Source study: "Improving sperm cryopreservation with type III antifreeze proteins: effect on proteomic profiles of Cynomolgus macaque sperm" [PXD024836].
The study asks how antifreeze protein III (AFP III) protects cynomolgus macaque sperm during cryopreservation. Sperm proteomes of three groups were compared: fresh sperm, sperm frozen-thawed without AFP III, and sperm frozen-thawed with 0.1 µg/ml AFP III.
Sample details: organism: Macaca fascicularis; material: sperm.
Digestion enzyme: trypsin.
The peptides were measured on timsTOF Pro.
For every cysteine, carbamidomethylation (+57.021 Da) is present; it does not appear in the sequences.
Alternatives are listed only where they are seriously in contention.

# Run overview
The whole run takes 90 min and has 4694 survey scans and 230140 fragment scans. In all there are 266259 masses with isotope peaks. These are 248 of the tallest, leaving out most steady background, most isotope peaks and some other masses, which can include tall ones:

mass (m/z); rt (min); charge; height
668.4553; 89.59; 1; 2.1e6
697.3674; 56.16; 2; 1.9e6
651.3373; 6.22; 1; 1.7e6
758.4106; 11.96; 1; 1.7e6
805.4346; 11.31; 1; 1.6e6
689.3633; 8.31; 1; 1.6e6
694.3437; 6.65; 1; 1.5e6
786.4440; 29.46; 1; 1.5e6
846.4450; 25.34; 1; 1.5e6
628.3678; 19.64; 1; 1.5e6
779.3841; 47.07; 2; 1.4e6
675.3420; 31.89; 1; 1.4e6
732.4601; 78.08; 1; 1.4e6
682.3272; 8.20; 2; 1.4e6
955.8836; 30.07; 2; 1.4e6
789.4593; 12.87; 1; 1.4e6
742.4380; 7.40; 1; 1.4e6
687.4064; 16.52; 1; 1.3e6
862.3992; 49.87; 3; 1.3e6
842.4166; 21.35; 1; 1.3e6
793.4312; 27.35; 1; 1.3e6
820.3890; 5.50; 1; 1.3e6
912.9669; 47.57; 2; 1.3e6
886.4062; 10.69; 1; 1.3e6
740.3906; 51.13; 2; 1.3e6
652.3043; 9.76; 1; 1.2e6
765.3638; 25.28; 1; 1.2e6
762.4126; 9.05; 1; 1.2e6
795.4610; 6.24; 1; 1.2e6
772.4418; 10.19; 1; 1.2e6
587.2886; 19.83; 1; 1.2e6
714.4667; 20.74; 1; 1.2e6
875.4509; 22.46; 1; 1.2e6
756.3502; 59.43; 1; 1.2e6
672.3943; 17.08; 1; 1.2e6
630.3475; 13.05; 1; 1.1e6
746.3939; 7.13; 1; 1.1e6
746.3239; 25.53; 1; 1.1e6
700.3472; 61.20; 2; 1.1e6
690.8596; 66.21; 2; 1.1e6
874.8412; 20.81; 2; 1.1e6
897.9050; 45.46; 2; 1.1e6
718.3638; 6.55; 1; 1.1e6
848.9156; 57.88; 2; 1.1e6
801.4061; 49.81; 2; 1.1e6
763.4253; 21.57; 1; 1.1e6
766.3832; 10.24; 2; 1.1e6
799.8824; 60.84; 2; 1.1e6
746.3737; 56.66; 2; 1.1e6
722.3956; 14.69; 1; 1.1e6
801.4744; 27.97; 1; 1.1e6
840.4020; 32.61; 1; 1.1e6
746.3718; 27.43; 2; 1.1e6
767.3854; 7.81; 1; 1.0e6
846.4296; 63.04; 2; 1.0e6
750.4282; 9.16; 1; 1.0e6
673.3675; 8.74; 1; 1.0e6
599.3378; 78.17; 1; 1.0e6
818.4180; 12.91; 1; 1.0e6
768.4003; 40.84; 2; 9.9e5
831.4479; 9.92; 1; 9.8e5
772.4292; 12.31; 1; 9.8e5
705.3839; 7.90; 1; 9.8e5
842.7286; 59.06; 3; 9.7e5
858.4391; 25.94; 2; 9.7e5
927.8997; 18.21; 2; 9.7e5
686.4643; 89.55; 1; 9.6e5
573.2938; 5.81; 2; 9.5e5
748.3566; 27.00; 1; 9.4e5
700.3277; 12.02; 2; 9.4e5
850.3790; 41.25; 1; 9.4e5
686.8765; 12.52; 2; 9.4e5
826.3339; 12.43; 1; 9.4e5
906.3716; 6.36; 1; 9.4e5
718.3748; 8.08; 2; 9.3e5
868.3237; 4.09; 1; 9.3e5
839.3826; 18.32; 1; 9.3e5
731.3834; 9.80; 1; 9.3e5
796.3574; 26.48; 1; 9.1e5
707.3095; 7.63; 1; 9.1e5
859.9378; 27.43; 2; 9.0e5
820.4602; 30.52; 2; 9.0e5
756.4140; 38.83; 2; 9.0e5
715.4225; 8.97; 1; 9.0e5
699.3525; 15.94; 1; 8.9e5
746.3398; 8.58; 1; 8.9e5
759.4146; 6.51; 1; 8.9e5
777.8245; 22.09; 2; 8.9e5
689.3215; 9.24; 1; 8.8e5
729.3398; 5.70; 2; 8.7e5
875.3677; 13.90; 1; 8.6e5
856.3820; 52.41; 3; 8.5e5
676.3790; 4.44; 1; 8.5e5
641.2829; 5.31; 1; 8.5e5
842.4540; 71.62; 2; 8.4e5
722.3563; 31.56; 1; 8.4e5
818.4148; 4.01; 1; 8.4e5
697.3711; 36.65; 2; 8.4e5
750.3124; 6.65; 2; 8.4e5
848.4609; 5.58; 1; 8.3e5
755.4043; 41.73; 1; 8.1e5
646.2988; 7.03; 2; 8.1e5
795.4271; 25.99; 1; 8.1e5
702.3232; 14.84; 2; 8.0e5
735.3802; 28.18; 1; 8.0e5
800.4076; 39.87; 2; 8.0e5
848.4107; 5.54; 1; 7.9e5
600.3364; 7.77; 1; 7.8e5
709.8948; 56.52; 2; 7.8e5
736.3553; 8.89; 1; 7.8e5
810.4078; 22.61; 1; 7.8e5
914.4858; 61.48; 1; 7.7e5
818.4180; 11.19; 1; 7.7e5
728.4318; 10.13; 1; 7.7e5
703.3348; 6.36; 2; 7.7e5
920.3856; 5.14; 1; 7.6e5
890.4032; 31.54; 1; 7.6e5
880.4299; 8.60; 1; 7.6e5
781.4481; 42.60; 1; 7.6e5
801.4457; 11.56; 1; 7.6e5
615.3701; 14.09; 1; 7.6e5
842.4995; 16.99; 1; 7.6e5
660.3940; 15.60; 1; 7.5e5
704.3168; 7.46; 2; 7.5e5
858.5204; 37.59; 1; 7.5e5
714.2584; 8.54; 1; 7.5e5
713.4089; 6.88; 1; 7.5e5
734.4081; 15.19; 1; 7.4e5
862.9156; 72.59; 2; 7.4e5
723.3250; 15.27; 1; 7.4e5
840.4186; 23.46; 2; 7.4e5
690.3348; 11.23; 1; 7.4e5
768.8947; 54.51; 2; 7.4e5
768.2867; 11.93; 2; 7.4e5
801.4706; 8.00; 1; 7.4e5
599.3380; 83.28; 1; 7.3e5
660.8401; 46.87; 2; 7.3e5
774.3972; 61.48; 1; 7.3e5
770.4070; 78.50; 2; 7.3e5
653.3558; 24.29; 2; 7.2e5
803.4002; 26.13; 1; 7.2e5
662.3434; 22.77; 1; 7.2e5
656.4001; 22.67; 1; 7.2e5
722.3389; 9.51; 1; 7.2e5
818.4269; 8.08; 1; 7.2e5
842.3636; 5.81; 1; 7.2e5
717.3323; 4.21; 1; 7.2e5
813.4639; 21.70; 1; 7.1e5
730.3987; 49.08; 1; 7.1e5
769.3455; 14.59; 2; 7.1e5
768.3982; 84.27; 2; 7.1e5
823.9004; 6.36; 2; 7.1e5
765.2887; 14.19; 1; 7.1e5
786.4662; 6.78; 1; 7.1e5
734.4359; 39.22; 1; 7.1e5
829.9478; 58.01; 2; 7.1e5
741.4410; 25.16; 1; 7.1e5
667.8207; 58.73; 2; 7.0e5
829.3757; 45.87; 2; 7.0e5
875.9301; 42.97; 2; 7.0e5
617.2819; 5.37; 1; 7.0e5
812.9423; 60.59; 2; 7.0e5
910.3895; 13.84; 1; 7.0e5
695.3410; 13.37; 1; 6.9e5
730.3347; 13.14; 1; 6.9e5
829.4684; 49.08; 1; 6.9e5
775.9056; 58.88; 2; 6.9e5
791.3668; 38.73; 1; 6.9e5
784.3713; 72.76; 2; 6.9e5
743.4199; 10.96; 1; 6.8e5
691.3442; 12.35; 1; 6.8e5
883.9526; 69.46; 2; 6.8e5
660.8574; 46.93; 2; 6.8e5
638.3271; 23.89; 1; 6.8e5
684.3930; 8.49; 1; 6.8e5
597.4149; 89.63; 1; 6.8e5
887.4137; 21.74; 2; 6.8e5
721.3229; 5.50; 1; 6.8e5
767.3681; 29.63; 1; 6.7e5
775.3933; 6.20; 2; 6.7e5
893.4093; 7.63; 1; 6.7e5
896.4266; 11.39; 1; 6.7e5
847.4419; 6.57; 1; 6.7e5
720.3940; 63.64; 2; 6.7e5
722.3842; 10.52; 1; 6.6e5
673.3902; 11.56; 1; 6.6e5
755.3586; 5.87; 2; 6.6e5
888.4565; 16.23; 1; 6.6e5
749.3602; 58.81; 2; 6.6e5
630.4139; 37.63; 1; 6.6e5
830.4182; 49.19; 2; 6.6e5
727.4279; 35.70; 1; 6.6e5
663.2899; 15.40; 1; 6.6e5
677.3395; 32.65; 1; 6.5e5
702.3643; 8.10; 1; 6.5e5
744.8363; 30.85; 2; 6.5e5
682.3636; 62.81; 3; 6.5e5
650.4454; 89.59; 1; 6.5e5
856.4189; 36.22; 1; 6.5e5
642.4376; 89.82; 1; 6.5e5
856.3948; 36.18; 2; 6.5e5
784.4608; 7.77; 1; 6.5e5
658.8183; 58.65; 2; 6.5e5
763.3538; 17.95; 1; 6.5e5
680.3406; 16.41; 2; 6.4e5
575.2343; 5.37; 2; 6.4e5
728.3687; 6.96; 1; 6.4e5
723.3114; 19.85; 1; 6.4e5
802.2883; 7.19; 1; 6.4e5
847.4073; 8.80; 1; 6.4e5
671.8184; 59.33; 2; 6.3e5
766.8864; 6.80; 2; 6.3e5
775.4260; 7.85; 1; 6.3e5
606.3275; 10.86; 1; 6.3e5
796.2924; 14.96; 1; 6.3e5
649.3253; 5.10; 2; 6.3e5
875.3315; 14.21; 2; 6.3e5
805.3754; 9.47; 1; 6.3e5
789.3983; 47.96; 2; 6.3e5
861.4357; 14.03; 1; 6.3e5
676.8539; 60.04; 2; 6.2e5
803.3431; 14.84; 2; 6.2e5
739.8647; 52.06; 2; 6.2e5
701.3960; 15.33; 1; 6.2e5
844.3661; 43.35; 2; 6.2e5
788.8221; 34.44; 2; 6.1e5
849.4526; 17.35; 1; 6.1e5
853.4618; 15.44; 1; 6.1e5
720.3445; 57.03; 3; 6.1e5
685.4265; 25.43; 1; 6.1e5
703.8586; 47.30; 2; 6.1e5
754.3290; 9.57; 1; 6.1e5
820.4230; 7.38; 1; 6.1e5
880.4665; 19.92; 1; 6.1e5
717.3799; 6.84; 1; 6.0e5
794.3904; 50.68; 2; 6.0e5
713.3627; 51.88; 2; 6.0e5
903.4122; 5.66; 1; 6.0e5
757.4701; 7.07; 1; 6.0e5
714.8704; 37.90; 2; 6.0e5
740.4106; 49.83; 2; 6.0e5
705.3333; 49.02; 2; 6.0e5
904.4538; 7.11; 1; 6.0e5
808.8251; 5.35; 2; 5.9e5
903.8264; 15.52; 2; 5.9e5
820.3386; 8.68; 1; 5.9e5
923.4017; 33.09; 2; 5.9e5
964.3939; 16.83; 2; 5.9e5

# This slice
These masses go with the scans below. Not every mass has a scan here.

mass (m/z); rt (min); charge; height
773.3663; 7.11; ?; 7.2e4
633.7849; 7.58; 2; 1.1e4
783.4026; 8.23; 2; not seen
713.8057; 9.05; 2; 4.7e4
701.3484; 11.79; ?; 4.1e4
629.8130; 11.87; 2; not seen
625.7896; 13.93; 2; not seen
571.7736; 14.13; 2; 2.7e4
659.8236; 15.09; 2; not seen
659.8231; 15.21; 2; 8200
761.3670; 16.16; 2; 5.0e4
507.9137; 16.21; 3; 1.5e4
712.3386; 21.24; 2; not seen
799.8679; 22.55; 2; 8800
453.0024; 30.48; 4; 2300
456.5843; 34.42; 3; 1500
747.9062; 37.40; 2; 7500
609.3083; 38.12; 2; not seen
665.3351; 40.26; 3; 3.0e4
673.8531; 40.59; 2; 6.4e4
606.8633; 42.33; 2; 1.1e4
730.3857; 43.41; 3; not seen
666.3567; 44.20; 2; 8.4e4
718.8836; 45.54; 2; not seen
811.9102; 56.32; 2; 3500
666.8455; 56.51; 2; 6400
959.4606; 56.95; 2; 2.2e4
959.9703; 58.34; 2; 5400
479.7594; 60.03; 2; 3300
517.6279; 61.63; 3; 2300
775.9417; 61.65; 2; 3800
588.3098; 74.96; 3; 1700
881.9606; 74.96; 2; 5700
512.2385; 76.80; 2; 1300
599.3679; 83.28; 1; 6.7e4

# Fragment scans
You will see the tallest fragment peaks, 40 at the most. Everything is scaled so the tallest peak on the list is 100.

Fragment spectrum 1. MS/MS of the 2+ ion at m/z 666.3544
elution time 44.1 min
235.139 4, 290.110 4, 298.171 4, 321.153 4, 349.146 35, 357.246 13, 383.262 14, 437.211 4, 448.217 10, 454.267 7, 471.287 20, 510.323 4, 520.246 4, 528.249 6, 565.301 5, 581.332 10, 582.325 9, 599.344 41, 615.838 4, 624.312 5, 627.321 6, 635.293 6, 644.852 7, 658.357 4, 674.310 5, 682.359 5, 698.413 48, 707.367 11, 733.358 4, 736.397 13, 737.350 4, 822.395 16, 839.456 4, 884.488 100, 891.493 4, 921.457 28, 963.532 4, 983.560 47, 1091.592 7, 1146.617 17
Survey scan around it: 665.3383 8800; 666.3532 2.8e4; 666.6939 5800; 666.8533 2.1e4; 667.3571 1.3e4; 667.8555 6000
Sequences that fit:
1. NAYVWVQNPLK - confident, 99%
Fragment assignments: {"357.246": "y3+ +PLK", "471.287": "y4+ +N", "599.344": "y5+ +Q", "698.413": "y6+ +V", "884.488": "y7+ +W", "983.560": "y8+ +V", "1146.617": "y9+ +Y", "349.146": "b3+ +NAY", "448.217": "b4+ +V", "733.358": "b6+ +WV", "565.301": "y9-NH3++", "321.153": "a3+", "520.246": "internal-AYVW", "528.249": "internal-WVQN"}

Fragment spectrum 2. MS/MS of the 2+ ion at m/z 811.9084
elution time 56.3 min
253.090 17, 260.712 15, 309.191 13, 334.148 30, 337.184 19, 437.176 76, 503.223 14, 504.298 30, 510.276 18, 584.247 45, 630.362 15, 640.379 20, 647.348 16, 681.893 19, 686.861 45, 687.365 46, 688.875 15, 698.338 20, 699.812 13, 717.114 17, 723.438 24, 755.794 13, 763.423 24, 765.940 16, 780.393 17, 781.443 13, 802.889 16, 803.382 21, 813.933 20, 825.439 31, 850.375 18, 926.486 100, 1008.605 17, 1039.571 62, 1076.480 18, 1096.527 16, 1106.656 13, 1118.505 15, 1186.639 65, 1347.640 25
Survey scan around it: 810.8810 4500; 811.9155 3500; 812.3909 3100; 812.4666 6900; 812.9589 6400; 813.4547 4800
Sequences that fit:
1. SYWFITADHLIEK - probable, 90%
Fragment assignments: {"825.439": "y7+", "926.486": "y8+ +T", "1039.571": "y9+ +I", "1186.639": "y10+ +F", "686.861": "y11++ +W", "437.176": "b3+ +SYW", "584.247": "b4+ +F", "253.090": "internal-DH", "687.365": "y11++ 13C"}

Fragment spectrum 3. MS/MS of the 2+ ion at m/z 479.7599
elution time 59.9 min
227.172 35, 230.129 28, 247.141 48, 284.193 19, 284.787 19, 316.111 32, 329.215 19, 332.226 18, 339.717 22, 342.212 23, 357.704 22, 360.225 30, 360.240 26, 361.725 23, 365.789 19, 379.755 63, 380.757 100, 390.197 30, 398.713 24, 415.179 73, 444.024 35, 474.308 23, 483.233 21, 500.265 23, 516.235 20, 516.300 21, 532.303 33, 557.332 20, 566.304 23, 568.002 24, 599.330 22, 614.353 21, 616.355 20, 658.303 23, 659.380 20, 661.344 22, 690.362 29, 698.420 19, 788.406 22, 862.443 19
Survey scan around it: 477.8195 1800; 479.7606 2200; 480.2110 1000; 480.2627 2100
Sequences that fit: unidentified

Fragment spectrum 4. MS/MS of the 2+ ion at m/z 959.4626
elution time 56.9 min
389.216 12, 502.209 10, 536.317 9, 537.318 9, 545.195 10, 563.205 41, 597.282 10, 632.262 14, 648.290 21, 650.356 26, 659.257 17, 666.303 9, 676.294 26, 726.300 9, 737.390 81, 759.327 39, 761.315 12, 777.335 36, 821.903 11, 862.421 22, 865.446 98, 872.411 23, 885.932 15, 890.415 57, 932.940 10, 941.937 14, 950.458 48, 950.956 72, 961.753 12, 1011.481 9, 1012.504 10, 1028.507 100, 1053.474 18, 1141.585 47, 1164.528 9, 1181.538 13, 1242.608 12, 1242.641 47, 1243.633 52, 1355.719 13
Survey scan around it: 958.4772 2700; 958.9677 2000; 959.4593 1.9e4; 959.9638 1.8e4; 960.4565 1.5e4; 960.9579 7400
Sequences that fit:
1. FQDGDLTLYQSNTFLR - confident, 99%
Fragment assignments: {"536.317": "y4+", "650.356": "y5+ +N", "737.390": "y6+ +S", "865.446": "y7+ +Q", "1028.507": "y8+ +Y", "1141.585": "y9+ +L", "1242.641": "y10+ +T", "1355.719": "y11+ +L", "821.903": "y14++ +DGD", "885.932": "y15++ +Q", "563.205": "b5+", "676.294": "b6+ +L", "777.335": "b7+ +T", "890.415": "b8+ +L", "1053.474": "b9+ +Y", "1181.538": "b10+ +Q", "1011.481": "y8-NH3+", "545.195": "b5-H2O+", "659.257": "b6-NH3+", "759.327": "b7-H2O+", "872.411": "b8-H2O+", "1164.528": "b10-NH3+", "648.290": "a6+", "862.421": "a8+", "950.458": "parent-H2O++", "950.956": "parent-NH3++"}

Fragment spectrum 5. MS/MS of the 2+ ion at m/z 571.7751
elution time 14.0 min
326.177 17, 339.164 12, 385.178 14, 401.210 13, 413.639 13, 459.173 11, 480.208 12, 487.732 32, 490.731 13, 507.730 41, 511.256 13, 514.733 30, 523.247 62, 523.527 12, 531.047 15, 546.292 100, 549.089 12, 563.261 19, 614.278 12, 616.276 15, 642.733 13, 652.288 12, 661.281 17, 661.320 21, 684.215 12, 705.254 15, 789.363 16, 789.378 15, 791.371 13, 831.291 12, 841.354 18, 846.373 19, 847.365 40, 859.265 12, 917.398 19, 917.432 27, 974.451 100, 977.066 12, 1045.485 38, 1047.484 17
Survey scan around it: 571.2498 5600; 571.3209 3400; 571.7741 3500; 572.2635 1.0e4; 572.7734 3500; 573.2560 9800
Sequences that fit:
1. PAGQQDQDRK - confident, 99%
Fragment assignments: {"546.292": "y4+", "661.320": "y5+ +D", "789.378": "y6+ +Q", "917.432": "y7+ +Q", "974.451": "y8+ +G", "487.732": "y8++", "1045.485": "y9+ +A", "523.247": "y9++", "401.210": "y3-NH3+", "514.733": "y9-NH3++", "563.261": "parent-NH3++", "385.178": "internal-AGQQ"}

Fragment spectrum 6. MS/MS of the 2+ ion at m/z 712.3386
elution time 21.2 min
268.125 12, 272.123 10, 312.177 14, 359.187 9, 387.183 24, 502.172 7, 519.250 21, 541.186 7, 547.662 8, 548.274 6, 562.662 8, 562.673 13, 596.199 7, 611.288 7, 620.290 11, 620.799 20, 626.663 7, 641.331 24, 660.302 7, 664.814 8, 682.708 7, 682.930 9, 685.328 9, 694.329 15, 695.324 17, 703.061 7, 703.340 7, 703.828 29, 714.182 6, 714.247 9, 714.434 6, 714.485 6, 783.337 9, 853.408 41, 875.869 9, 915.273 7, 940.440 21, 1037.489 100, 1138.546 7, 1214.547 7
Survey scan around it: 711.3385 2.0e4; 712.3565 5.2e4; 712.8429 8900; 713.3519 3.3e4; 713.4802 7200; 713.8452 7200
Sequences that fit:
1. PSTTPSPDSELHR - confident, 99%
Fragment assignments: {"312.177": "y2+ +HR", "641.331": "y5+ +SEL", "853.408": "y7+ +PD", "940.440": "y8+ +S", "1037.489": "y9+ +P", "519.250": "y9++", "1138.546": "y10+ +T", "620.290": "y11++ +T", "387.183": "b4+", "783.337": "b8+", "611.288": "y11-H2O++", "268.125": "b3-H2O+", "359.187": "a4+", "703.828": "parent-NH3++"}

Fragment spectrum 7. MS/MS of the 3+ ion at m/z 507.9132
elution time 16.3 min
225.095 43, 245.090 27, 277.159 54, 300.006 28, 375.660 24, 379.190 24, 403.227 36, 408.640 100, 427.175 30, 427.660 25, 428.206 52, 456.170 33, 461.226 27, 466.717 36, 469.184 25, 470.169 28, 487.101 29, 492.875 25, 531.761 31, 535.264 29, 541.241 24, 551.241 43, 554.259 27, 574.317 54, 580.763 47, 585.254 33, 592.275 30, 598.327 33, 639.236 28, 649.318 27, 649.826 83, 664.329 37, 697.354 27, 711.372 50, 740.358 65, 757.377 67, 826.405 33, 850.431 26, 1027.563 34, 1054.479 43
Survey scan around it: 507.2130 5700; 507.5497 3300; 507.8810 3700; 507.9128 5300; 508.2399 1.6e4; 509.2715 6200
Sequences that fit:
1. SHPNFLDHINAEK - probable, 90%
Fragment assignments: {"461.226": "y4+", "574.317": "y5+ +I", "711.372": "y6+ +H", "826.405": "y7+ +D", "649.318": "y11++", "225.095": "b2+ +SH", "535.264": "y9-NH3++", "592.275": "y10-NH3++"}

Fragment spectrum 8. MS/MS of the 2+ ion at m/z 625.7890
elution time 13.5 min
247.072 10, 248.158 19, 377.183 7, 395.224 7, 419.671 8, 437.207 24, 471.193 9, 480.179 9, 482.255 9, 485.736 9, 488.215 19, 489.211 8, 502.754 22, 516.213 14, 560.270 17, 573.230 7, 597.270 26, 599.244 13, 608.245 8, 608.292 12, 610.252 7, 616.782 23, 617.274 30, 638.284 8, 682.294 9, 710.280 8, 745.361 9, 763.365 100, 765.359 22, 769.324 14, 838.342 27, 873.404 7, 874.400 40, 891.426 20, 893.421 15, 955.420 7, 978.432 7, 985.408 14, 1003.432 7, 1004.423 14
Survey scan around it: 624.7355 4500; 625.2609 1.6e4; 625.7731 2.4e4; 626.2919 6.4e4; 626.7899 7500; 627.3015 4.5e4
Sequences that fit:
1. MDLQHGSSFTK - confident, 99%
Fragment assignments: {"248.158": "y2+ +TK", "395.224": "y3+ +F", "482.255": "y4+ +S", "763.365": "y7+ +HGS", "891.426": "y8+ +Q", "502.754": "y9++ +L", "560.270": "y10++ +D", "247.072": "b2+ +MD", "488.215": "b4+ +LQ", "682.294": "b6+ +HG", "769.324": "b7+ +S", "1003.432": "b9+ +SF", "608.292": "y6-H2O+", "745.361": "y7-H2O+", "873.404": "y8-H2O+", "874.400": "y8-NH3+", "437.207": "y8-H2O++", "471.193": "b4-NH3+", "608.245": "b5-NH3+", "838.342": "b8-H2O+", "419.671": "b8-H2O++", "985.408": "b9-H2O+", "616.782": "parent-H2O++", "617.274": "parent-NH3++"}

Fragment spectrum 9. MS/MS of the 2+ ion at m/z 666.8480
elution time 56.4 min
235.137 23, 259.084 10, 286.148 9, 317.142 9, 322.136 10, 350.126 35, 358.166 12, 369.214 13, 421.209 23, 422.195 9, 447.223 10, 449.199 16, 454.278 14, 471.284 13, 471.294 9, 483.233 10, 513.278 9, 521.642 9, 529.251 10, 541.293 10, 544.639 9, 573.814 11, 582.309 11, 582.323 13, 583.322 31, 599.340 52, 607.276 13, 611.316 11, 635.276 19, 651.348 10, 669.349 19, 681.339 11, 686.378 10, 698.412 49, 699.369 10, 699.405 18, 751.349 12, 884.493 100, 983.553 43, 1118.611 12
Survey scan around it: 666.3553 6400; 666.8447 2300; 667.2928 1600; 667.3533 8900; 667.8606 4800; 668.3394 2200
Relative to scan 1, this peptide measures about 0.99 Da heavier. Recurring here: scan 1's y4+, y5+, y6+, y7+ and y8+. Shifted by that mass: that scan's b3+ to 350.126, b4+ to 449.199.
Sequences that fit:
1. N[+0.9840]AYVWVQNPLK - confident, 98%
Fragment assignments: {"471.294": "y4+", "599.340": "y5+ +Q", "698.412": "y6+ +V", "884.493": "y7+ +W", "983.553": "y8+ +V", "573.814": "y9++ +Y", "350.126": "b3+ +N[+0.9840]AY", "449.199": "b4+ +V", "635.276": "b5+ +W", "582.323": "y5-NH3+", "322.136": "a3+", "513.278": "internal-VWVQ"}

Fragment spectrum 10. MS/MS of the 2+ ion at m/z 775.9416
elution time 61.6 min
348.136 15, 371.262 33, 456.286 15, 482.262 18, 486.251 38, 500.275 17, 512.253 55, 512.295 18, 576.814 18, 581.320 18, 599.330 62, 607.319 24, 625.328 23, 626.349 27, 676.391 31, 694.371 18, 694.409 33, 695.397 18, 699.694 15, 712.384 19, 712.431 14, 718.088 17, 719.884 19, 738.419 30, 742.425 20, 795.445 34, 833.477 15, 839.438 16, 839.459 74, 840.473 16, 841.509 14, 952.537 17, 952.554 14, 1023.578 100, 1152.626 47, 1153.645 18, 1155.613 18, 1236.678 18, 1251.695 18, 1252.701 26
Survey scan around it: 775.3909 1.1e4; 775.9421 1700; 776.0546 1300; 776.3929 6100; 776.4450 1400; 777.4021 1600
Sequences that fit:
1. ISVVEALTLLNNHK - confident, 99%
Fragment assignments: {"512.253": "y4+", "625.328": "y5+ +L", "738.419": "y6+ +L", "839.459": "y7+ +T", "952.554": "y8+ +L", "1023.578": "y9+ +A", "512.295": "y9++", "1152.626": "y10+ +E", "576.814": "y10++", "1251.695": "y11+ +V", "626.349": "y11++", "599.330": "b6+", "712.431": "b7+ +L", "581.320": "b6-H2O+", "694.409": "b7-H2O+", "795.445": "b8-H2O+", "694.371": "b13-NH3++", "1252.701": "y11+ 13C"}

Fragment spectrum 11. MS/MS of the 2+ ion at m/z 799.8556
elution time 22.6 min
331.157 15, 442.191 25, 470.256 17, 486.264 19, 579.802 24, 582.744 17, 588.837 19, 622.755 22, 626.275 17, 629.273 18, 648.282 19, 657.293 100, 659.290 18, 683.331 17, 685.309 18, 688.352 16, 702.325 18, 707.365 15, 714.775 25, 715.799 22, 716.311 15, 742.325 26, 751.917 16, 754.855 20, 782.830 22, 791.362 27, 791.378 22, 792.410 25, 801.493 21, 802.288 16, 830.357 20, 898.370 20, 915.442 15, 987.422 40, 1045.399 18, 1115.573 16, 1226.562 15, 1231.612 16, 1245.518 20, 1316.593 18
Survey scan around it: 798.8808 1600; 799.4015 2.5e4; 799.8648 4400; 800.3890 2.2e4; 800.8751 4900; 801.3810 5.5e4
Sequences that fit:
1. GLDPTQEDCVATHR - possible, 55%
Fragment assignments: {"987.422": "y8+", "657.293": "y11++ +PTQ", "648.282": "y11-H2O++", "791.362": "parent-NH3++", "442.191": "internal-DPTQ"}

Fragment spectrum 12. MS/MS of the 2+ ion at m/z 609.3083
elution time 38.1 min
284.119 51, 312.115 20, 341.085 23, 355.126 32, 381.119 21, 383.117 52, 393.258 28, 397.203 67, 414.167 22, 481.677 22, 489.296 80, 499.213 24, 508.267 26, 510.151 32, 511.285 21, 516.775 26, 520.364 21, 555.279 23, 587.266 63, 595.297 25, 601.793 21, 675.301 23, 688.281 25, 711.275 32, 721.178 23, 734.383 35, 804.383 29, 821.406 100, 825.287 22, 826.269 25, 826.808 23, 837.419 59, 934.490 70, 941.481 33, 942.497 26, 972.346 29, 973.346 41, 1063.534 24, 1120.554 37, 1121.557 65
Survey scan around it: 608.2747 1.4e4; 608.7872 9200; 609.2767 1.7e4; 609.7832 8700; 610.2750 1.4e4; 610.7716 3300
Sequences that fit:
1. PGELSNMTQLK - confident, 99%
Fragment assignments: {"489.296": "y4+", "734.383": "y6+ +NM", "821.406": "y7+ +S", "934.490": "y8+ +L", "1063.534": "y9+ +E", "1120.554": "y10+ +G", "284.119": "b3+ +PGE", "397.203": "b4+ +L", "804.383": "y7-NH3+"}

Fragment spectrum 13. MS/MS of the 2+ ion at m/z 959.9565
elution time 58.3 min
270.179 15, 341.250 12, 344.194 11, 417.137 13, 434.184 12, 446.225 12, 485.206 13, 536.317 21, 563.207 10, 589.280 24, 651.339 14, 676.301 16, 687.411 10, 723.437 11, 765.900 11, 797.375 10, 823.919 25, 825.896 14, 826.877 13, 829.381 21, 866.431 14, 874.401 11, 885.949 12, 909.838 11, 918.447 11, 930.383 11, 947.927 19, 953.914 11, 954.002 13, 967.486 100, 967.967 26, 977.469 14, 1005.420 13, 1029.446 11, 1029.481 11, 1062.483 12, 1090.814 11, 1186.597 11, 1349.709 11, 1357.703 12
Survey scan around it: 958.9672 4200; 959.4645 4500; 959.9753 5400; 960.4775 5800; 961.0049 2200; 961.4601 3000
Against scan 4, this peptide measures about 0.99 Da heavier. Recurring here: that scan's b5+, b6+ and y4+. Moved by the same mass: that scan's y5+ to 651.339, y7+ to 866.431, y8+ to 1029.481.
Sequences that fit:
1. FQDGDLTLYQSN[+0.9840]TFLR - probable, 85%
Fragment assignments: {"536.317": "y4+", "651.339": "y5+ +N[+0.9840]", "866.431": "y7+ +QS", "1029.481": "y8+ +Y", "563.207": "b5+", "676.301": "b6+ +L"}

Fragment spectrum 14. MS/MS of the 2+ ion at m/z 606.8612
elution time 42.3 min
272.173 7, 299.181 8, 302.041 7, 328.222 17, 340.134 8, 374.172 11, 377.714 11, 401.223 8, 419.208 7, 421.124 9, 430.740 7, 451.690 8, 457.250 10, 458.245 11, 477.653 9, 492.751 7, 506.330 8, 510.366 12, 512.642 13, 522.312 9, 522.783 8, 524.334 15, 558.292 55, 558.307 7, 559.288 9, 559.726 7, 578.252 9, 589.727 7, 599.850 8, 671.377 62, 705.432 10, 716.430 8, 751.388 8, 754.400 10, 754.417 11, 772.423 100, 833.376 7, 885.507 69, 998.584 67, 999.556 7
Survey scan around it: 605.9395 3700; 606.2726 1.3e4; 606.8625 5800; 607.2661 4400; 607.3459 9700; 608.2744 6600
Sequences that fit:
1. TILLTLTGQPR - confident, 99%
Fragment assignments: {"272.173": "y2+ +PR", "457.250": "y4+ +GQ", "558.292": "y5+ +T", "671.377": "y6+ +L", "772.423": "y7+ +T", "885.507": "y8+ +L", "998.584": "y9+ +L", "328.222": "b3+ +TIL", "754.417": "y7-H2O+", "377.714": "y7-H2O++", "524.334": "b5-H2O+"}

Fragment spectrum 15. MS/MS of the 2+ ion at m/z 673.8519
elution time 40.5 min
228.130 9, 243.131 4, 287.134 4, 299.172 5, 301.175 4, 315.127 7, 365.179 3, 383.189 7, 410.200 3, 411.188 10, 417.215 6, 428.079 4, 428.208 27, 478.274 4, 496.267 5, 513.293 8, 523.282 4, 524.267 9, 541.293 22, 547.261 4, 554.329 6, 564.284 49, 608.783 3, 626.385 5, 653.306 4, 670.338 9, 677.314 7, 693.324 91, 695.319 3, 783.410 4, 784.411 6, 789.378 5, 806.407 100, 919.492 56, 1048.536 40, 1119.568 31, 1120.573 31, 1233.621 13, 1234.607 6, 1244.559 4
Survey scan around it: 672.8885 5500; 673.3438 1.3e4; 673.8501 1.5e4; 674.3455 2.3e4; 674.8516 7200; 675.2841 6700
Sequences that fit:
1. INAELLEFQNR - confident, 99%
Fragment assignments: {"417.215": "y3+ +QNR", "564.284": "y4+ +F", "693.324": "y5+ +E", "806.407": "y6+ +L", "919.492": "y7+ +L", "1048.536": "y8+ +E", "1119.568": "y9+ +A", "1233.621": "y10+ +N", "228.130": "b2+ +IN", "299.172": "b3+ +A", "428.208": "b4+ +E", "541.293": "b5+ +L", "783.410": "b7+ +LE", "547.261": "y4-NH3+", "789.378": "y6-NH3+", "410.200": "b4-H2O+", "411.188": "b4-NH3+", "523.282": "b5-H2O+", "524.267": "b5-NH3+", "243.131": "internal-EL", "315.127": "internal-NAE", "1120.573": "y9+ 13C"}

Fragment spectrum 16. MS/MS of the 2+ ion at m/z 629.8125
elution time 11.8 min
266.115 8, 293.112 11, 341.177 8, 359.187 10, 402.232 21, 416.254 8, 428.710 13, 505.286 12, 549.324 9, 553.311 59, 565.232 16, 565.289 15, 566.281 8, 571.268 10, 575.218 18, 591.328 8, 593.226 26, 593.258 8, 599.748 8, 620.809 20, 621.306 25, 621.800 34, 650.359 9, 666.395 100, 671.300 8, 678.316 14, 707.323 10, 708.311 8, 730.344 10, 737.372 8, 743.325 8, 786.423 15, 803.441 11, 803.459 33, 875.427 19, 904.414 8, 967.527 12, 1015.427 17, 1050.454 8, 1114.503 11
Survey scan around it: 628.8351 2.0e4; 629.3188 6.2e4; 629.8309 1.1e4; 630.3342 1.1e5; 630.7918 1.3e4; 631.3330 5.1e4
Sequences that fit:
1. EYYHLHLQR - confident, 99%
Fragment assignments: {"416.254": "y3+ +LQR", "553.311": "y4+ +H", "666.395": "y5+ +L", "803.459": "y6+ +H", "402.232": "y6++", "565.289": "y8++ +YY", "293.112": "b2+ +EY", "593.226": "b4+ +YH", "786.423": "y6-NH3+", "575.218": "b4-H2O+", "565.232": "a4+", "620.809": "parent-H2O++", "621.306": "parent-NH3++"}

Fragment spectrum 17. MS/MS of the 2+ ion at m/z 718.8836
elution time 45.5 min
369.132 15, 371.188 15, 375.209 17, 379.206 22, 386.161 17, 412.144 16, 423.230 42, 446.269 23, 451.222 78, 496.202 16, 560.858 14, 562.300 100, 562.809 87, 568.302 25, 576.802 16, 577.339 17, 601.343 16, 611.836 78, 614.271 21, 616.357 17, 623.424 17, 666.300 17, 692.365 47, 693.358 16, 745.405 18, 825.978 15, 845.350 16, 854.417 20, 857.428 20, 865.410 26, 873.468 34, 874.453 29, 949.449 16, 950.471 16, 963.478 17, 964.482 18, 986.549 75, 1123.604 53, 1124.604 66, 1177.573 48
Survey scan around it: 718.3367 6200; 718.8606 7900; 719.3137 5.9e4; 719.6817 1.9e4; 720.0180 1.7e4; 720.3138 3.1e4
Sequences that fit:
1. DVVHLQEQLDLK - confident, 99%
Fragment assignments: {"616.357": "y5+", "745.405": "y6+ +E", "873.468": "y7+ +Q", "986.549": "y8+ +L", "1123.604": "y9+ +H", "562.300": "y9++", "611.836": "y10++ +V", "451.222": "b4+", "692.365": "b6+ +LQ", "949.449": "b8+ +EQ", "1177.573": "b10+ +LD", "423.230": "a4+", "371.188": "internal-LQE", "379.206": "internal-HLQ", "386.161": "internal-QEQ", "1124.604": "y9+ 13C"}

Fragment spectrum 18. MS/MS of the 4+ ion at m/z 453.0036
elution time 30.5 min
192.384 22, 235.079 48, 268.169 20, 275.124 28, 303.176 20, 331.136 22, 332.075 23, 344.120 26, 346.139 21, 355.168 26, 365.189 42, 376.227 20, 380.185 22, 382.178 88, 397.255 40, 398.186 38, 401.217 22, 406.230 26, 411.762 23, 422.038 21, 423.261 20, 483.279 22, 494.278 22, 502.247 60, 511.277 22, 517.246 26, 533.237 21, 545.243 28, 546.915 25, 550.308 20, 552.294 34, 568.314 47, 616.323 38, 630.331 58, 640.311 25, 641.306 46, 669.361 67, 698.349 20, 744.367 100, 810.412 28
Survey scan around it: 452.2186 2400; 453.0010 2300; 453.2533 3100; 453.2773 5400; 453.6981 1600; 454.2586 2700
Sequences that fit:
1. NLHHLELLGLTGNHLK - probable, 90%
Fragment assignments: {"397.255": "y3+ +HLK", "568.314": "y5+ +GN", "669.361": "y6+ +T", "365.189": "b3+ +NLH", "502.247": "b4+ +H", "744.367": "b6+ +LE", "517.246": "internal-HHLE"}

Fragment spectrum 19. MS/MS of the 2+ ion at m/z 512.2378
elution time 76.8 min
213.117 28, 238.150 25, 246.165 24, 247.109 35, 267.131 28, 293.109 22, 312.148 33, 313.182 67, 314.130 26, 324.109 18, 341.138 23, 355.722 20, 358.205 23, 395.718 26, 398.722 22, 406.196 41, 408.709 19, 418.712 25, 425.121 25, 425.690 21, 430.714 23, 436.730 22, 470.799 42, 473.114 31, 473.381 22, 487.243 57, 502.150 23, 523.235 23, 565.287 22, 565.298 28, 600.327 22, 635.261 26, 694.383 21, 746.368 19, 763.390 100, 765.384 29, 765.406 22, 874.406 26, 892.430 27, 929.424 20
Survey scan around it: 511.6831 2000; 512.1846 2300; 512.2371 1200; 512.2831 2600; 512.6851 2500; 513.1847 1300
Sequences that fit:
1. MEYLENPK - confident, 99%
Fragment assignments: {"358.205": "y3+ +NPK", "487.243": "y4+ +E", "600.327": "y5+ +L", "763.390": "y6+ +Y", "892.430": "y7+ +E", "746.368": "y6-NH3+", "341.138": "internal-ENP"}

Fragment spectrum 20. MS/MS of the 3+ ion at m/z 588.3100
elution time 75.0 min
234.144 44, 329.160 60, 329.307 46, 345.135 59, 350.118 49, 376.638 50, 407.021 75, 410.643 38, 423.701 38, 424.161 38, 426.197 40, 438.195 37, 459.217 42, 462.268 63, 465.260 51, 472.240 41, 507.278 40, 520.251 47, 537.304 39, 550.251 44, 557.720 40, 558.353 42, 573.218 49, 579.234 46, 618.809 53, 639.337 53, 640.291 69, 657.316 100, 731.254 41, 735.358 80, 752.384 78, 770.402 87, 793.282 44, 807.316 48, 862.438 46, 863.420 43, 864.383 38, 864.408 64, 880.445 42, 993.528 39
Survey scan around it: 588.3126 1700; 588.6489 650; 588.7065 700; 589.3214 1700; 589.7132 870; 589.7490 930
Sequences that fit:
1. NTELQALLQQYLNSK - probable, 90%
Fragment assignments: {"234.144": "y2+ +SK", "752.384": "y6+", "880.445": "y7+ +Q", "993.528": "y8+ +L", "345.135": "b3+ +NTE", "657.316": "b6+ +LQA", "770.402": "b7+ +L", "735.358": "y6-NH3+", "862.438": "y7-H2O+", "863.420": "y7-NH3+", "640.291": "b6-NH3+", "472.240": "internal-TELQ"}

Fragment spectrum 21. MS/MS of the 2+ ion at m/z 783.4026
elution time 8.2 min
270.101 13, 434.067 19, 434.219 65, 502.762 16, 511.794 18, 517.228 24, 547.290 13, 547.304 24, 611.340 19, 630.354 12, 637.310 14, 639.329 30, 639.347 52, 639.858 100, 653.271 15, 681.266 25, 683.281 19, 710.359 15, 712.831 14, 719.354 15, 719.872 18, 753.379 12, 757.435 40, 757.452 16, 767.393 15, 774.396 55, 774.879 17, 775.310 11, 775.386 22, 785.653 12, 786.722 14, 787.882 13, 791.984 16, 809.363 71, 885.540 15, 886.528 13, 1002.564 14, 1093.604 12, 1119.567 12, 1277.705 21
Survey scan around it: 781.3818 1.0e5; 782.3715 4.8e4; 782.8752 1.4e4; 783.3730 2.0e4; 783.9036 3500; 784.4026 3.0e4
Sequences that fit:
1. GACPSAHKPLLGTEK - confident, 99%
Fragment assignments: {"434.219": "y4+", "547.304": "y5+ +L", "757.452": "y7+ +PL", "885.540": "y8+ +K", "511.794": "y9++ +H", "1093.604": "y10+ +A", "1277.705": "y12+ +PS", "639.347": "y12++", "681.266": "b7+", "809.363": "b8+ +K", "710.359": "b14++", "630.354": "y12-H2O++", "637.310": "b13-NH3++", "653.271": "a7+", "774.396": "parent-H2O++", "774.879": "parent-NH3++", "775.386": "parent-NH3++ 13C"}

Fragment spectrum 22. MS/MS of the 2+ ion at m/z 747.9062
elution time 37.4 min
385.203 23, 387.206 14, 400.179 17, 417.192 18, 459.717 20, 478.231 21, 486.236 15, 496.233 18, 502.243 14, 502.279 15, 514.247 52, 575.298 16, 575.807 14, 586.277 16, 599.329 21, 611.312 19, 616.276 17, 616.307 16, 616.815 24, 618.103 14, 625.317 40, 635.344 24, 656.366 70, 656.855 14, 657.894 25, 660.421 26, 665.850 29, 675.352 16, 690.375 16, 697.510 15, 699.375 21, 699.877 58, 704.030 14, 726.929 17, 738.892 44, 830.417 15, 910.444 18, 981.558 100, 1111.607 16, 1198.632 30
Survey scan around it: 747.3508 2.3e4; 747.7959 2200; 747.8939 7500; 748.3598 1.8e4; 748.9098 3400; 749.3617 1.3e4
Sequences that fit:
1. PSLSEPHSTLVTVK - confident, 99%
Fragment assignments: {"660.421": "y6+", "981.558": "y9+ +PHS", "599.329": "y11++ +SE", "699.375": "y13++ +SL", "385.203": "b4+", "514.247": "b5+ +E", "625.317": "b12++", "690.375": "y13-H2O++", "496.233": "b5-H2O+", "459.717": "b9-H2O++", "616.307": "b12-H2O++", "665.850": "b13-H2O++", "738.892": "parent-H2O++", "417.192": "internal-SLSE", "635.344": "internal-PHSTLV", "616.815": "b12-H2O++ 13C"}

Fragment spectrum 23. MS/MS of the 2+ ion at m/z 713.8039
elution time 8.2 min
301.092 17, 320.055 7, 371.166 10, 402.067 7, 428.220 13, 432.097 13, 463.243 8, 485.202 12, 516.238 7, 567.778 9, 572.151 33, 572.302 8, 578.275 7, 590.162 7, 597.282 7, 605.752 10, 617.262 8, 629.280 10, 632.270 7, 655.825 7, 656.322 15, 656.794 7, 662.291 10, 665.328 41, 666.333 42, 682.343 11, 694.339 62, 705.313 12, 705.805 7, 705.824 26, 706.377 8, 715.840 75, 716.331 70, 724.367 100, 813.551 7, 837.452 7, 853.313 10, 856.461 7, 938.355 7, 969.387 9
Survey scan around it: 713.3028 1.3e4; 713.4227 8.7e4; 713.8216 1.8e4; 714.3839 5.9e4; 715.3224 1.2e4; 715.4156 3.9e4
Sequences that fit:
1. [-17.0265]-QCCGTLPQAHSGK - probable, 90%
Fragment assignments: {"428.220": "y4+", "724.367": "y7+ +PQA", "837.452": "y8+ +L", "578.275": "y11++ +CGT", "432.097": "b3+ +[-17.0265]-QCC", "590.162": "b5+ +GT", "572.151": "b5-H2O+"}

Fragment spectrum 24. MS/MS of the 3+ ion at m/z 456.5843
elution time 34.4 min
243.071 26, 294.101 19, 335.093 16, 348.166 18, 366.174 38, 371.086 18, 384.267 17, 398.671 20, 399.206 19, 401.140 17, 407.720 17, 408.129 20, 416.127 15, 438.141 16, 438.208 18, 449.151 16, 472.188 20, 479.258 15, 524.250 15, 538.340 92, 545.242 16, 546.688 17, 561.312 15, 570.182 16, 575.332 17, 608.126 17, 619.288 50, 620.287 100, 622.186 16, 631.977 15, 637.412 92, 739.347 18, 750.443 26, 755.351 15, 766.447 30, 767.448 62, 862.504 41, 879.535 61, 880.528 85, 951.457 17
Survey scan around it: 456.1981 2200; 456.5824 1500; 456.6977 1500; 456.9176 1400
Sequences that fit:
1. TQQMLEVHLLR - likely, 65%
Fragment assignments: {"538.340": "y4+", "637.412": "y5+ +V", "766.447": "y6+ +E", "879.535": "y7+ +L", "384.267": "y3-NH3+", "862.504": "y7-NH3+", "561.312": "y9-NH3++", "472.188": "b4-NH3+", "348.166": "internal-EVH-H2O", "366.174": "internal-EVH", "479.258": "internal-LEVH"}

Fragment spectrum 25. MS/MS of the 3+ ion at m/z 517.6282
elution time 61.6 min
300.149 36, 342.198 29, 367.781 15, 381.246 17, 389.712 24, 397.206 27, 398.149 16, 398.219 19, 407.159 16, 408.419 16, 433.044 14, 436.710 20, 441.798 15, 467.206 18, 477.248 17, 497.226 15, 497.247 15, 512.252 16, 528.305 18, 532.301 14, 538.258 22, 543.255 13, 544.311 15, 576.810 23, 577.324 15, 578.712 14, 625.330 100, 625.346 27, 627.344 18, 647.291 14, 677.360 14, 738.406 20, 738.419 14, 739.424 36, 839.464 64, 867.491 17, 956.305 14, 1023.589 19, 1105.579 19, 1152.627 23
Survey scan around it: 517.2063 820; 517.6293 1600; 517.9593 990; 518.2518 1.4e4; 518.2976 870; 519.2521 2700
Same neutral mass as scan 10, at another charge and at about the same time. Shared peaks include scan 10's y4+, y6+, y7+, y9+, y10+ and y10++.
Sequences that fit:
1. ISVVEALTLLNNHK - confident, 99%
Fragment assignments: {"398.219": "y3+ +NHK", "512.252": "y4+ +N", "625.346": "y5+ +L", "738.419": "y6+ +L", "839.464": "y7+ +T", "1023.589": "y9+ +AL", "1152.627": "y10+ +E", "576.810": "y10++", "528.305": "b5+", "381.246": "b4-H2O+"}

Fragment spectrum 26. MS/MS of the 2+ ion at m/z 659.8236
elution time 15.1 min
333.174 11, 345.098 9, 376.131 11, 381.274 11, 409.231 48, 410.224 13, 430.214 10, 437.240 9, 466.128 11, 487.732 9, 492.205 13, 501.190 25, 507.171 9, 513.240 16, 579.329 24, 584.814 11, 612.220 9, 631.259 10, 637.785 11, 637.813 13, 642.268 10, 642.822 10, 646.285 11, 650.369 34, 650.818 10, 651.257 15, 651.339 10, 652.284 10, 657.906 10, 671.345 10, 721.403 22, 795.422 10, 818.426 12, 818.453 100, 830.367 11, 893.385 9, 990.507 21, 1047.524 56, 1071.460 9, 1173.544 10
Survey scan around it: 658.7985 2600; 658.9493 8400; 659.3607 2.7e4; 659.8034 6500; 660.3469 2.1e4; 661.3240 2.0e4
Sequences that fit:
1. DGVGGDPAAGLPHR - confident, 99%
Fragment assignments: {"409.231": "y3+ +PHR", "579.329": "y5+ +GL", "650.369": "y6+ +A", "721.403": "y7+ +A", "818.453": "y8+ +P", "990.507": "y10+ +GD", "1047.524": "y11+ +G", "501.190": "b6+", "651.257": "b8-H2O+", "650.818": "parent-H2O++"}

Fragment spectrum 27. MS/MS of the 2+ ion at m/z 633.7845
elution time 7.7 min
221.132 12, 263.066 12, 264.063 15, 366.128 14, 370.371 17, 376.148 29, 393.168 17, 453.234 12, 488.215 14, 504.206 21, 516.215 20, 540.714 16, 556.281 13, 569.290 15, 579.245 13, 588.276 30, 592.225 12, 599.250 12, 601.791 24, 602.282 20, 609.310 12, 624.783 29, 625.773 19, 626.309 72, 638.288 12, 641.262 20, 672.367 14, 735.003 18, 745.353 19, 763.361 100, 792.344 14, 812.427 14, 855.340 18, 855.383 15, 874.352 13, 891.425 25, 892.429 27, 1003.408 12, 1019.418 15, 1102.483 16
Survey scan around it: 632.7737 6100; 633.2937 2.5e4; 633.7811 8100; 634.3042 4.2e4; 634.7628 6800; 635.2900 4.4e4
Relative to scan 8, the neutral mass is about 15.99 Da heavier. Recurring here: scan 8's y7+ and y8+. Moved by the same mass: that scan's b2+ to 263.066, b4+ to 504.206, b9+ to 1019.418.
Sequences that fit:
1. M[+15.9949]DLQHGSSFTK - confident, 99%
Fragment assignments: {"569.290": "y5+", "626.309": "y6+ +G", "763.361": "y7+ +H", "891.425": "y8+ +Q", "263.066": "b2+ +M[+15.9949]D", "376.148": "b3+ +L", "504.206": "b4+ +Q", "641.262": "b5+ +H", "393.168": "b7++ +GS", "1019.418": "b9+ +SF", "745.353": "y7-H2O+", "1102.483": "y10-NH3+", "855.340": "b8-NH3+", "601.791": "parent-CH4SO++", "624.783": "parent-H2O++", "892.429": "y8+ 13C"}

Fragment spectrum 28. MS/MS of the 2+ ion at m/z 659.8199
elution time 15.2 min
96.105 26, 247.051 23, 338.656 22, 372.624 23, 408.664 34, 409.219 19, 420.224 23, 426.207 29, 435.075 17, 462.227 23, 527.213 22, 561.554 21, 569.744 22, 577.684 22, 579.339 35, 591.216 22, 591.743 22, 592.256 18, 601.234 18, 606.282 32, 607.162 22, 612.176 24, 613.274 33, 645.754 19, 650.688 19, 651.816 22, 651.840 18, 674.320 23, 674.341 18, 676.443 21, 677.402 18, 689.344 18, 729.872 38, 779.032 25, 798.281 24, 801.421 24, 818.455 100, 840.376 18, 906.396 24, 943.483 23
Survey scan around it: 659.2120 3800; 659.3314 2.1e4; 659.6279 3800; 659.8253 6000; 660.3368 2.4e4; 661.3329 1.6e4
Sequences that fit:
1. DGVGGDPAAGLPHR - possible, 55%
Fragment assignments: {"579.339": "y5+", "818.455": "y8+ +PAA", "801.421": "y8-NH3+"}

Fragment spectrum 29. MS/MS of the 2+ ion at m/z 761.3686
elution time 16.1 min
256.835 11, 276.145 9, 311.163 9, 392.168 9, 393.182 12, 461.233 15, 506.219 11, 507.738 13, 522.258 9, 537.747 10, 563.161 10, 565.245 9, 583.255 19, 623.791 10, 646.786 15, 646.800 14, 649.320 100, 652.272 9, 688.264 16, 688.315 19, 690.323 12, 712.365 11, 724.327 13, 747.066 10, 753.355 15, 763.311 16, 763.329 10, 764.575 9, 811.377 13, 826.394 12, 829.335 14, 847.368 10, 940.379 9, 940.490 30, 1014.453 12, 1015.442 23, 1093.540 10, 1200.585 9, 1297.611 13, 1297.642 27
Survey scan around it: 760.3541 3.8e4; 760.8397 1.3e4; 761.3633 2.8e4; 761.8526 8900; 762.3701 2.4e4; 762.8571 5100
Same neutral mass as scan 7, at another charge and at about the same time. Recurring here: that scan's y4+, y7+ and y11++.
Sequences that fit:
1. SHPNFLDHINAEK - confident, 99%
Fragment assignments: {"461.233": "y4+", "826.394": "y7+ +DHI", "1200.585": "y10+ +NFL", "1297.642": "y11+ +P", "649.320": "y11++", "583.255": "b5+", "623.791": "b11++", "688.315": "b12++ +E", "565.245": "b5-H2O+", "522.258": "b9-H2O++", "724.327": "internal-PNFLDH"}

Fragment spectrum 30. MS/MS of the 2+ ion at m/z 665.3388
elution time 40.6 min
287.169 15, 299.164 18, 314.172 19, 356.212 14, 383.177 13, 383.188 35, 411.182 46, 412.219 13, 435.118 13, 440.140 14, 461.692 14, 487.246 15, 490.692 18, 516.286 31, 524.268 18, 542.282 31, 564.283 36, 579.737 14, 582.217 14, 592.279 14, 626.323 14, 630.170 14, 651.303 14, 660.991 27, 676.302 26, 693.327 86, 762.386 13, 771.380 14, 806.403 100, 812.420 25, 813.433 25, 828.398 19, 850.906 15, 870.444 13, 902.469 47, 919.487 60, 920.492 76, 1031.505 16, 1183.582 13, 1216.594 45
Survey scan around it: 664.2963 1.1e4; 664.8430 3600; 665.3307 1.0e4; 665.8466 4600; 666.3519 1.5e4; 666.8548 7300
Sequences that fit:
1. IN[-17.0265]AELLEFQNR - unlikely, 30%
Fragment assignments: {"564.283": "y4+", "693.327": "y5+ +E", "806.403": "y6+ +L", "919.487": "y7+ +L", "1216.594": "y10+ +N[-17.0265]AE", "411.182": "b4+", "524.268": "b5+ +L", "676.302": "y5-NH3+", "902.469": "y7-NH3+", "1031.505": "y8-NH3+", "383.188": "a4+", "356.212": "internal-ELL"}

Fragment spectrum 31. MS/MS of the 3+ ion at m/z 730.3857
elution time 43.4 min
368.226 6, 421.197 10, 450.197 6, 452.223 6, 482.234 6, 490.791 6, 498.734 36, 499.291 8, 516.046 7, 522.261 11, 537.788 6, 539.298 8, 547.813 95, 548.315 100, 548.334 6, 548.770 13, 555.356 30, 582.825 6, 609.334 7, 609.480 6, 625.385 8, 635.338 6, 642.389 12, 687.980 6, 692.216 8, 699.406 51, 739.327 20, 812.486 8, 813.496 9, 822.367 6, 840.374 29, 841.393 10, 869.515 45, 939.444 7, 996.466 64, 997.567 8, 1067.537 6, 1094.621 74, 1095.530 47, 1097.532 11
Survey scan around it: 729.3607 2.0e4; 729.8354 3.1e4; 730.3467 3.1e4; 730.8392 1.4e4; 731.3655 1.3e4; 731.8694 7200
Sequences that fit:
1. SHGLASGETVGVPQGLGSPGLIR - confident, 99%
Fragment assignments: {"555.356": "y5+", "642.389": "y6+ +S", "699.406": "y7+ +G", "812.486": "y8+ +L", "869.515": "y9+ +G", "997.567": "y10+ +Q", "499.291": "y10++", "1094.621": "y11+ +P", "547.813": "y11++", "739.327": "b8+", "840.374": "b9+ +T", "939.444": "b10+ +V", "996.466": "b11+ +G", "498.734": "b11++", "1095.530": "b12+ +V", "539.298": "y11-NH3++", "822.367": "b9-H2O+", "1067.537": "a12+", "548.315": "y11++ 13C"}

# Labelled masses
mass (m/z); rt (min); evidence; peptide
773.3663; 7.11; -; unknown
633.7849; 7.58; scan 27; M[+15.9949]DLQHGSSFTK
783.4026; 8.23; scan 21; GACPSAHKPLLGTEK
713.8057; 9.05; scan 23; [-17.0265]-QCCGTLPQAHSGK
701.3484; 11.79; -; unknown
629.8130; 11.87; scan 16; EYYHLHLQR
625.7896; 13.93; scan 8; MDLQHGSSFTK
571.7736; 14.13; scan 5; PAGQQDQDRK
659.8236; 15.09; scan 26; DGVGGDPAAGLPHR
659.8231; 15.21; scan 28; DGVGGDPAAGLPHR (uncertain)
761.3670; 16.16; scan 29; SHPNFLDHINAEK
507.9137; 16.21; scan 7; SHPNFLDHINAEK
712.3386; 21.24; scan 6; PSTTPSPDSELHR
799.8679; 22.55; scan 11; GLDPTQEDCVATHR (uncertain)
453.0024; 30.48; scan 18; NLHHLELLGLTGNHLK
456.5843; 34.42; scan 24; TQQMLEVHLLR (uncertain)
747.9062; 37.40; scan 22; PSLSEPHSTLVTVK
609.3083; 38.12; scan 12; PGELSNMTQLK
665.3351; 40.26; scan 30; IN[-17.0265]AELLEFQNR (only a guess)
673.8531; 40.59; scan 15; INAELLEFQNR
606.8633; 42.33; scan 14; TILLTLTGQPR
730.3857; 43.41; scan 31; SHGLASGETVGVPQGLGSPGLIR
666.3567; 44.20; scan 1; NAYVWVQNPLK
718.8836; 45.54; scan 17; DVVHLQEQLDLK
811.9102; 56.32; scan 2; SYWFITADHLIEK
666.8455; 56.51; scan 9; N[+0.9840]AYVWVQNPLK
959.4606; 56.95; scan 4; FQDGDLTLYQSNTFLR
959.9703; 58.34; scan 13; FQDGDLTLYQSN[+0.9840]TFLR
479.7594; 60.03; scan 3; unknown
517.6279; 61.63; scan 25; ISVVEALTLLNNHK
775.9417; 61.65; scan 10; ISVVEALTLLNNHK
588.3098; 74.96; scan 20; NTELQALLQQYLNSK
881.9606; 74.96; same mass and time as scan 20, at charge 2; NTELQALLQQYLNSK
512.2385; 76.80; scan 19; MEYLENPK
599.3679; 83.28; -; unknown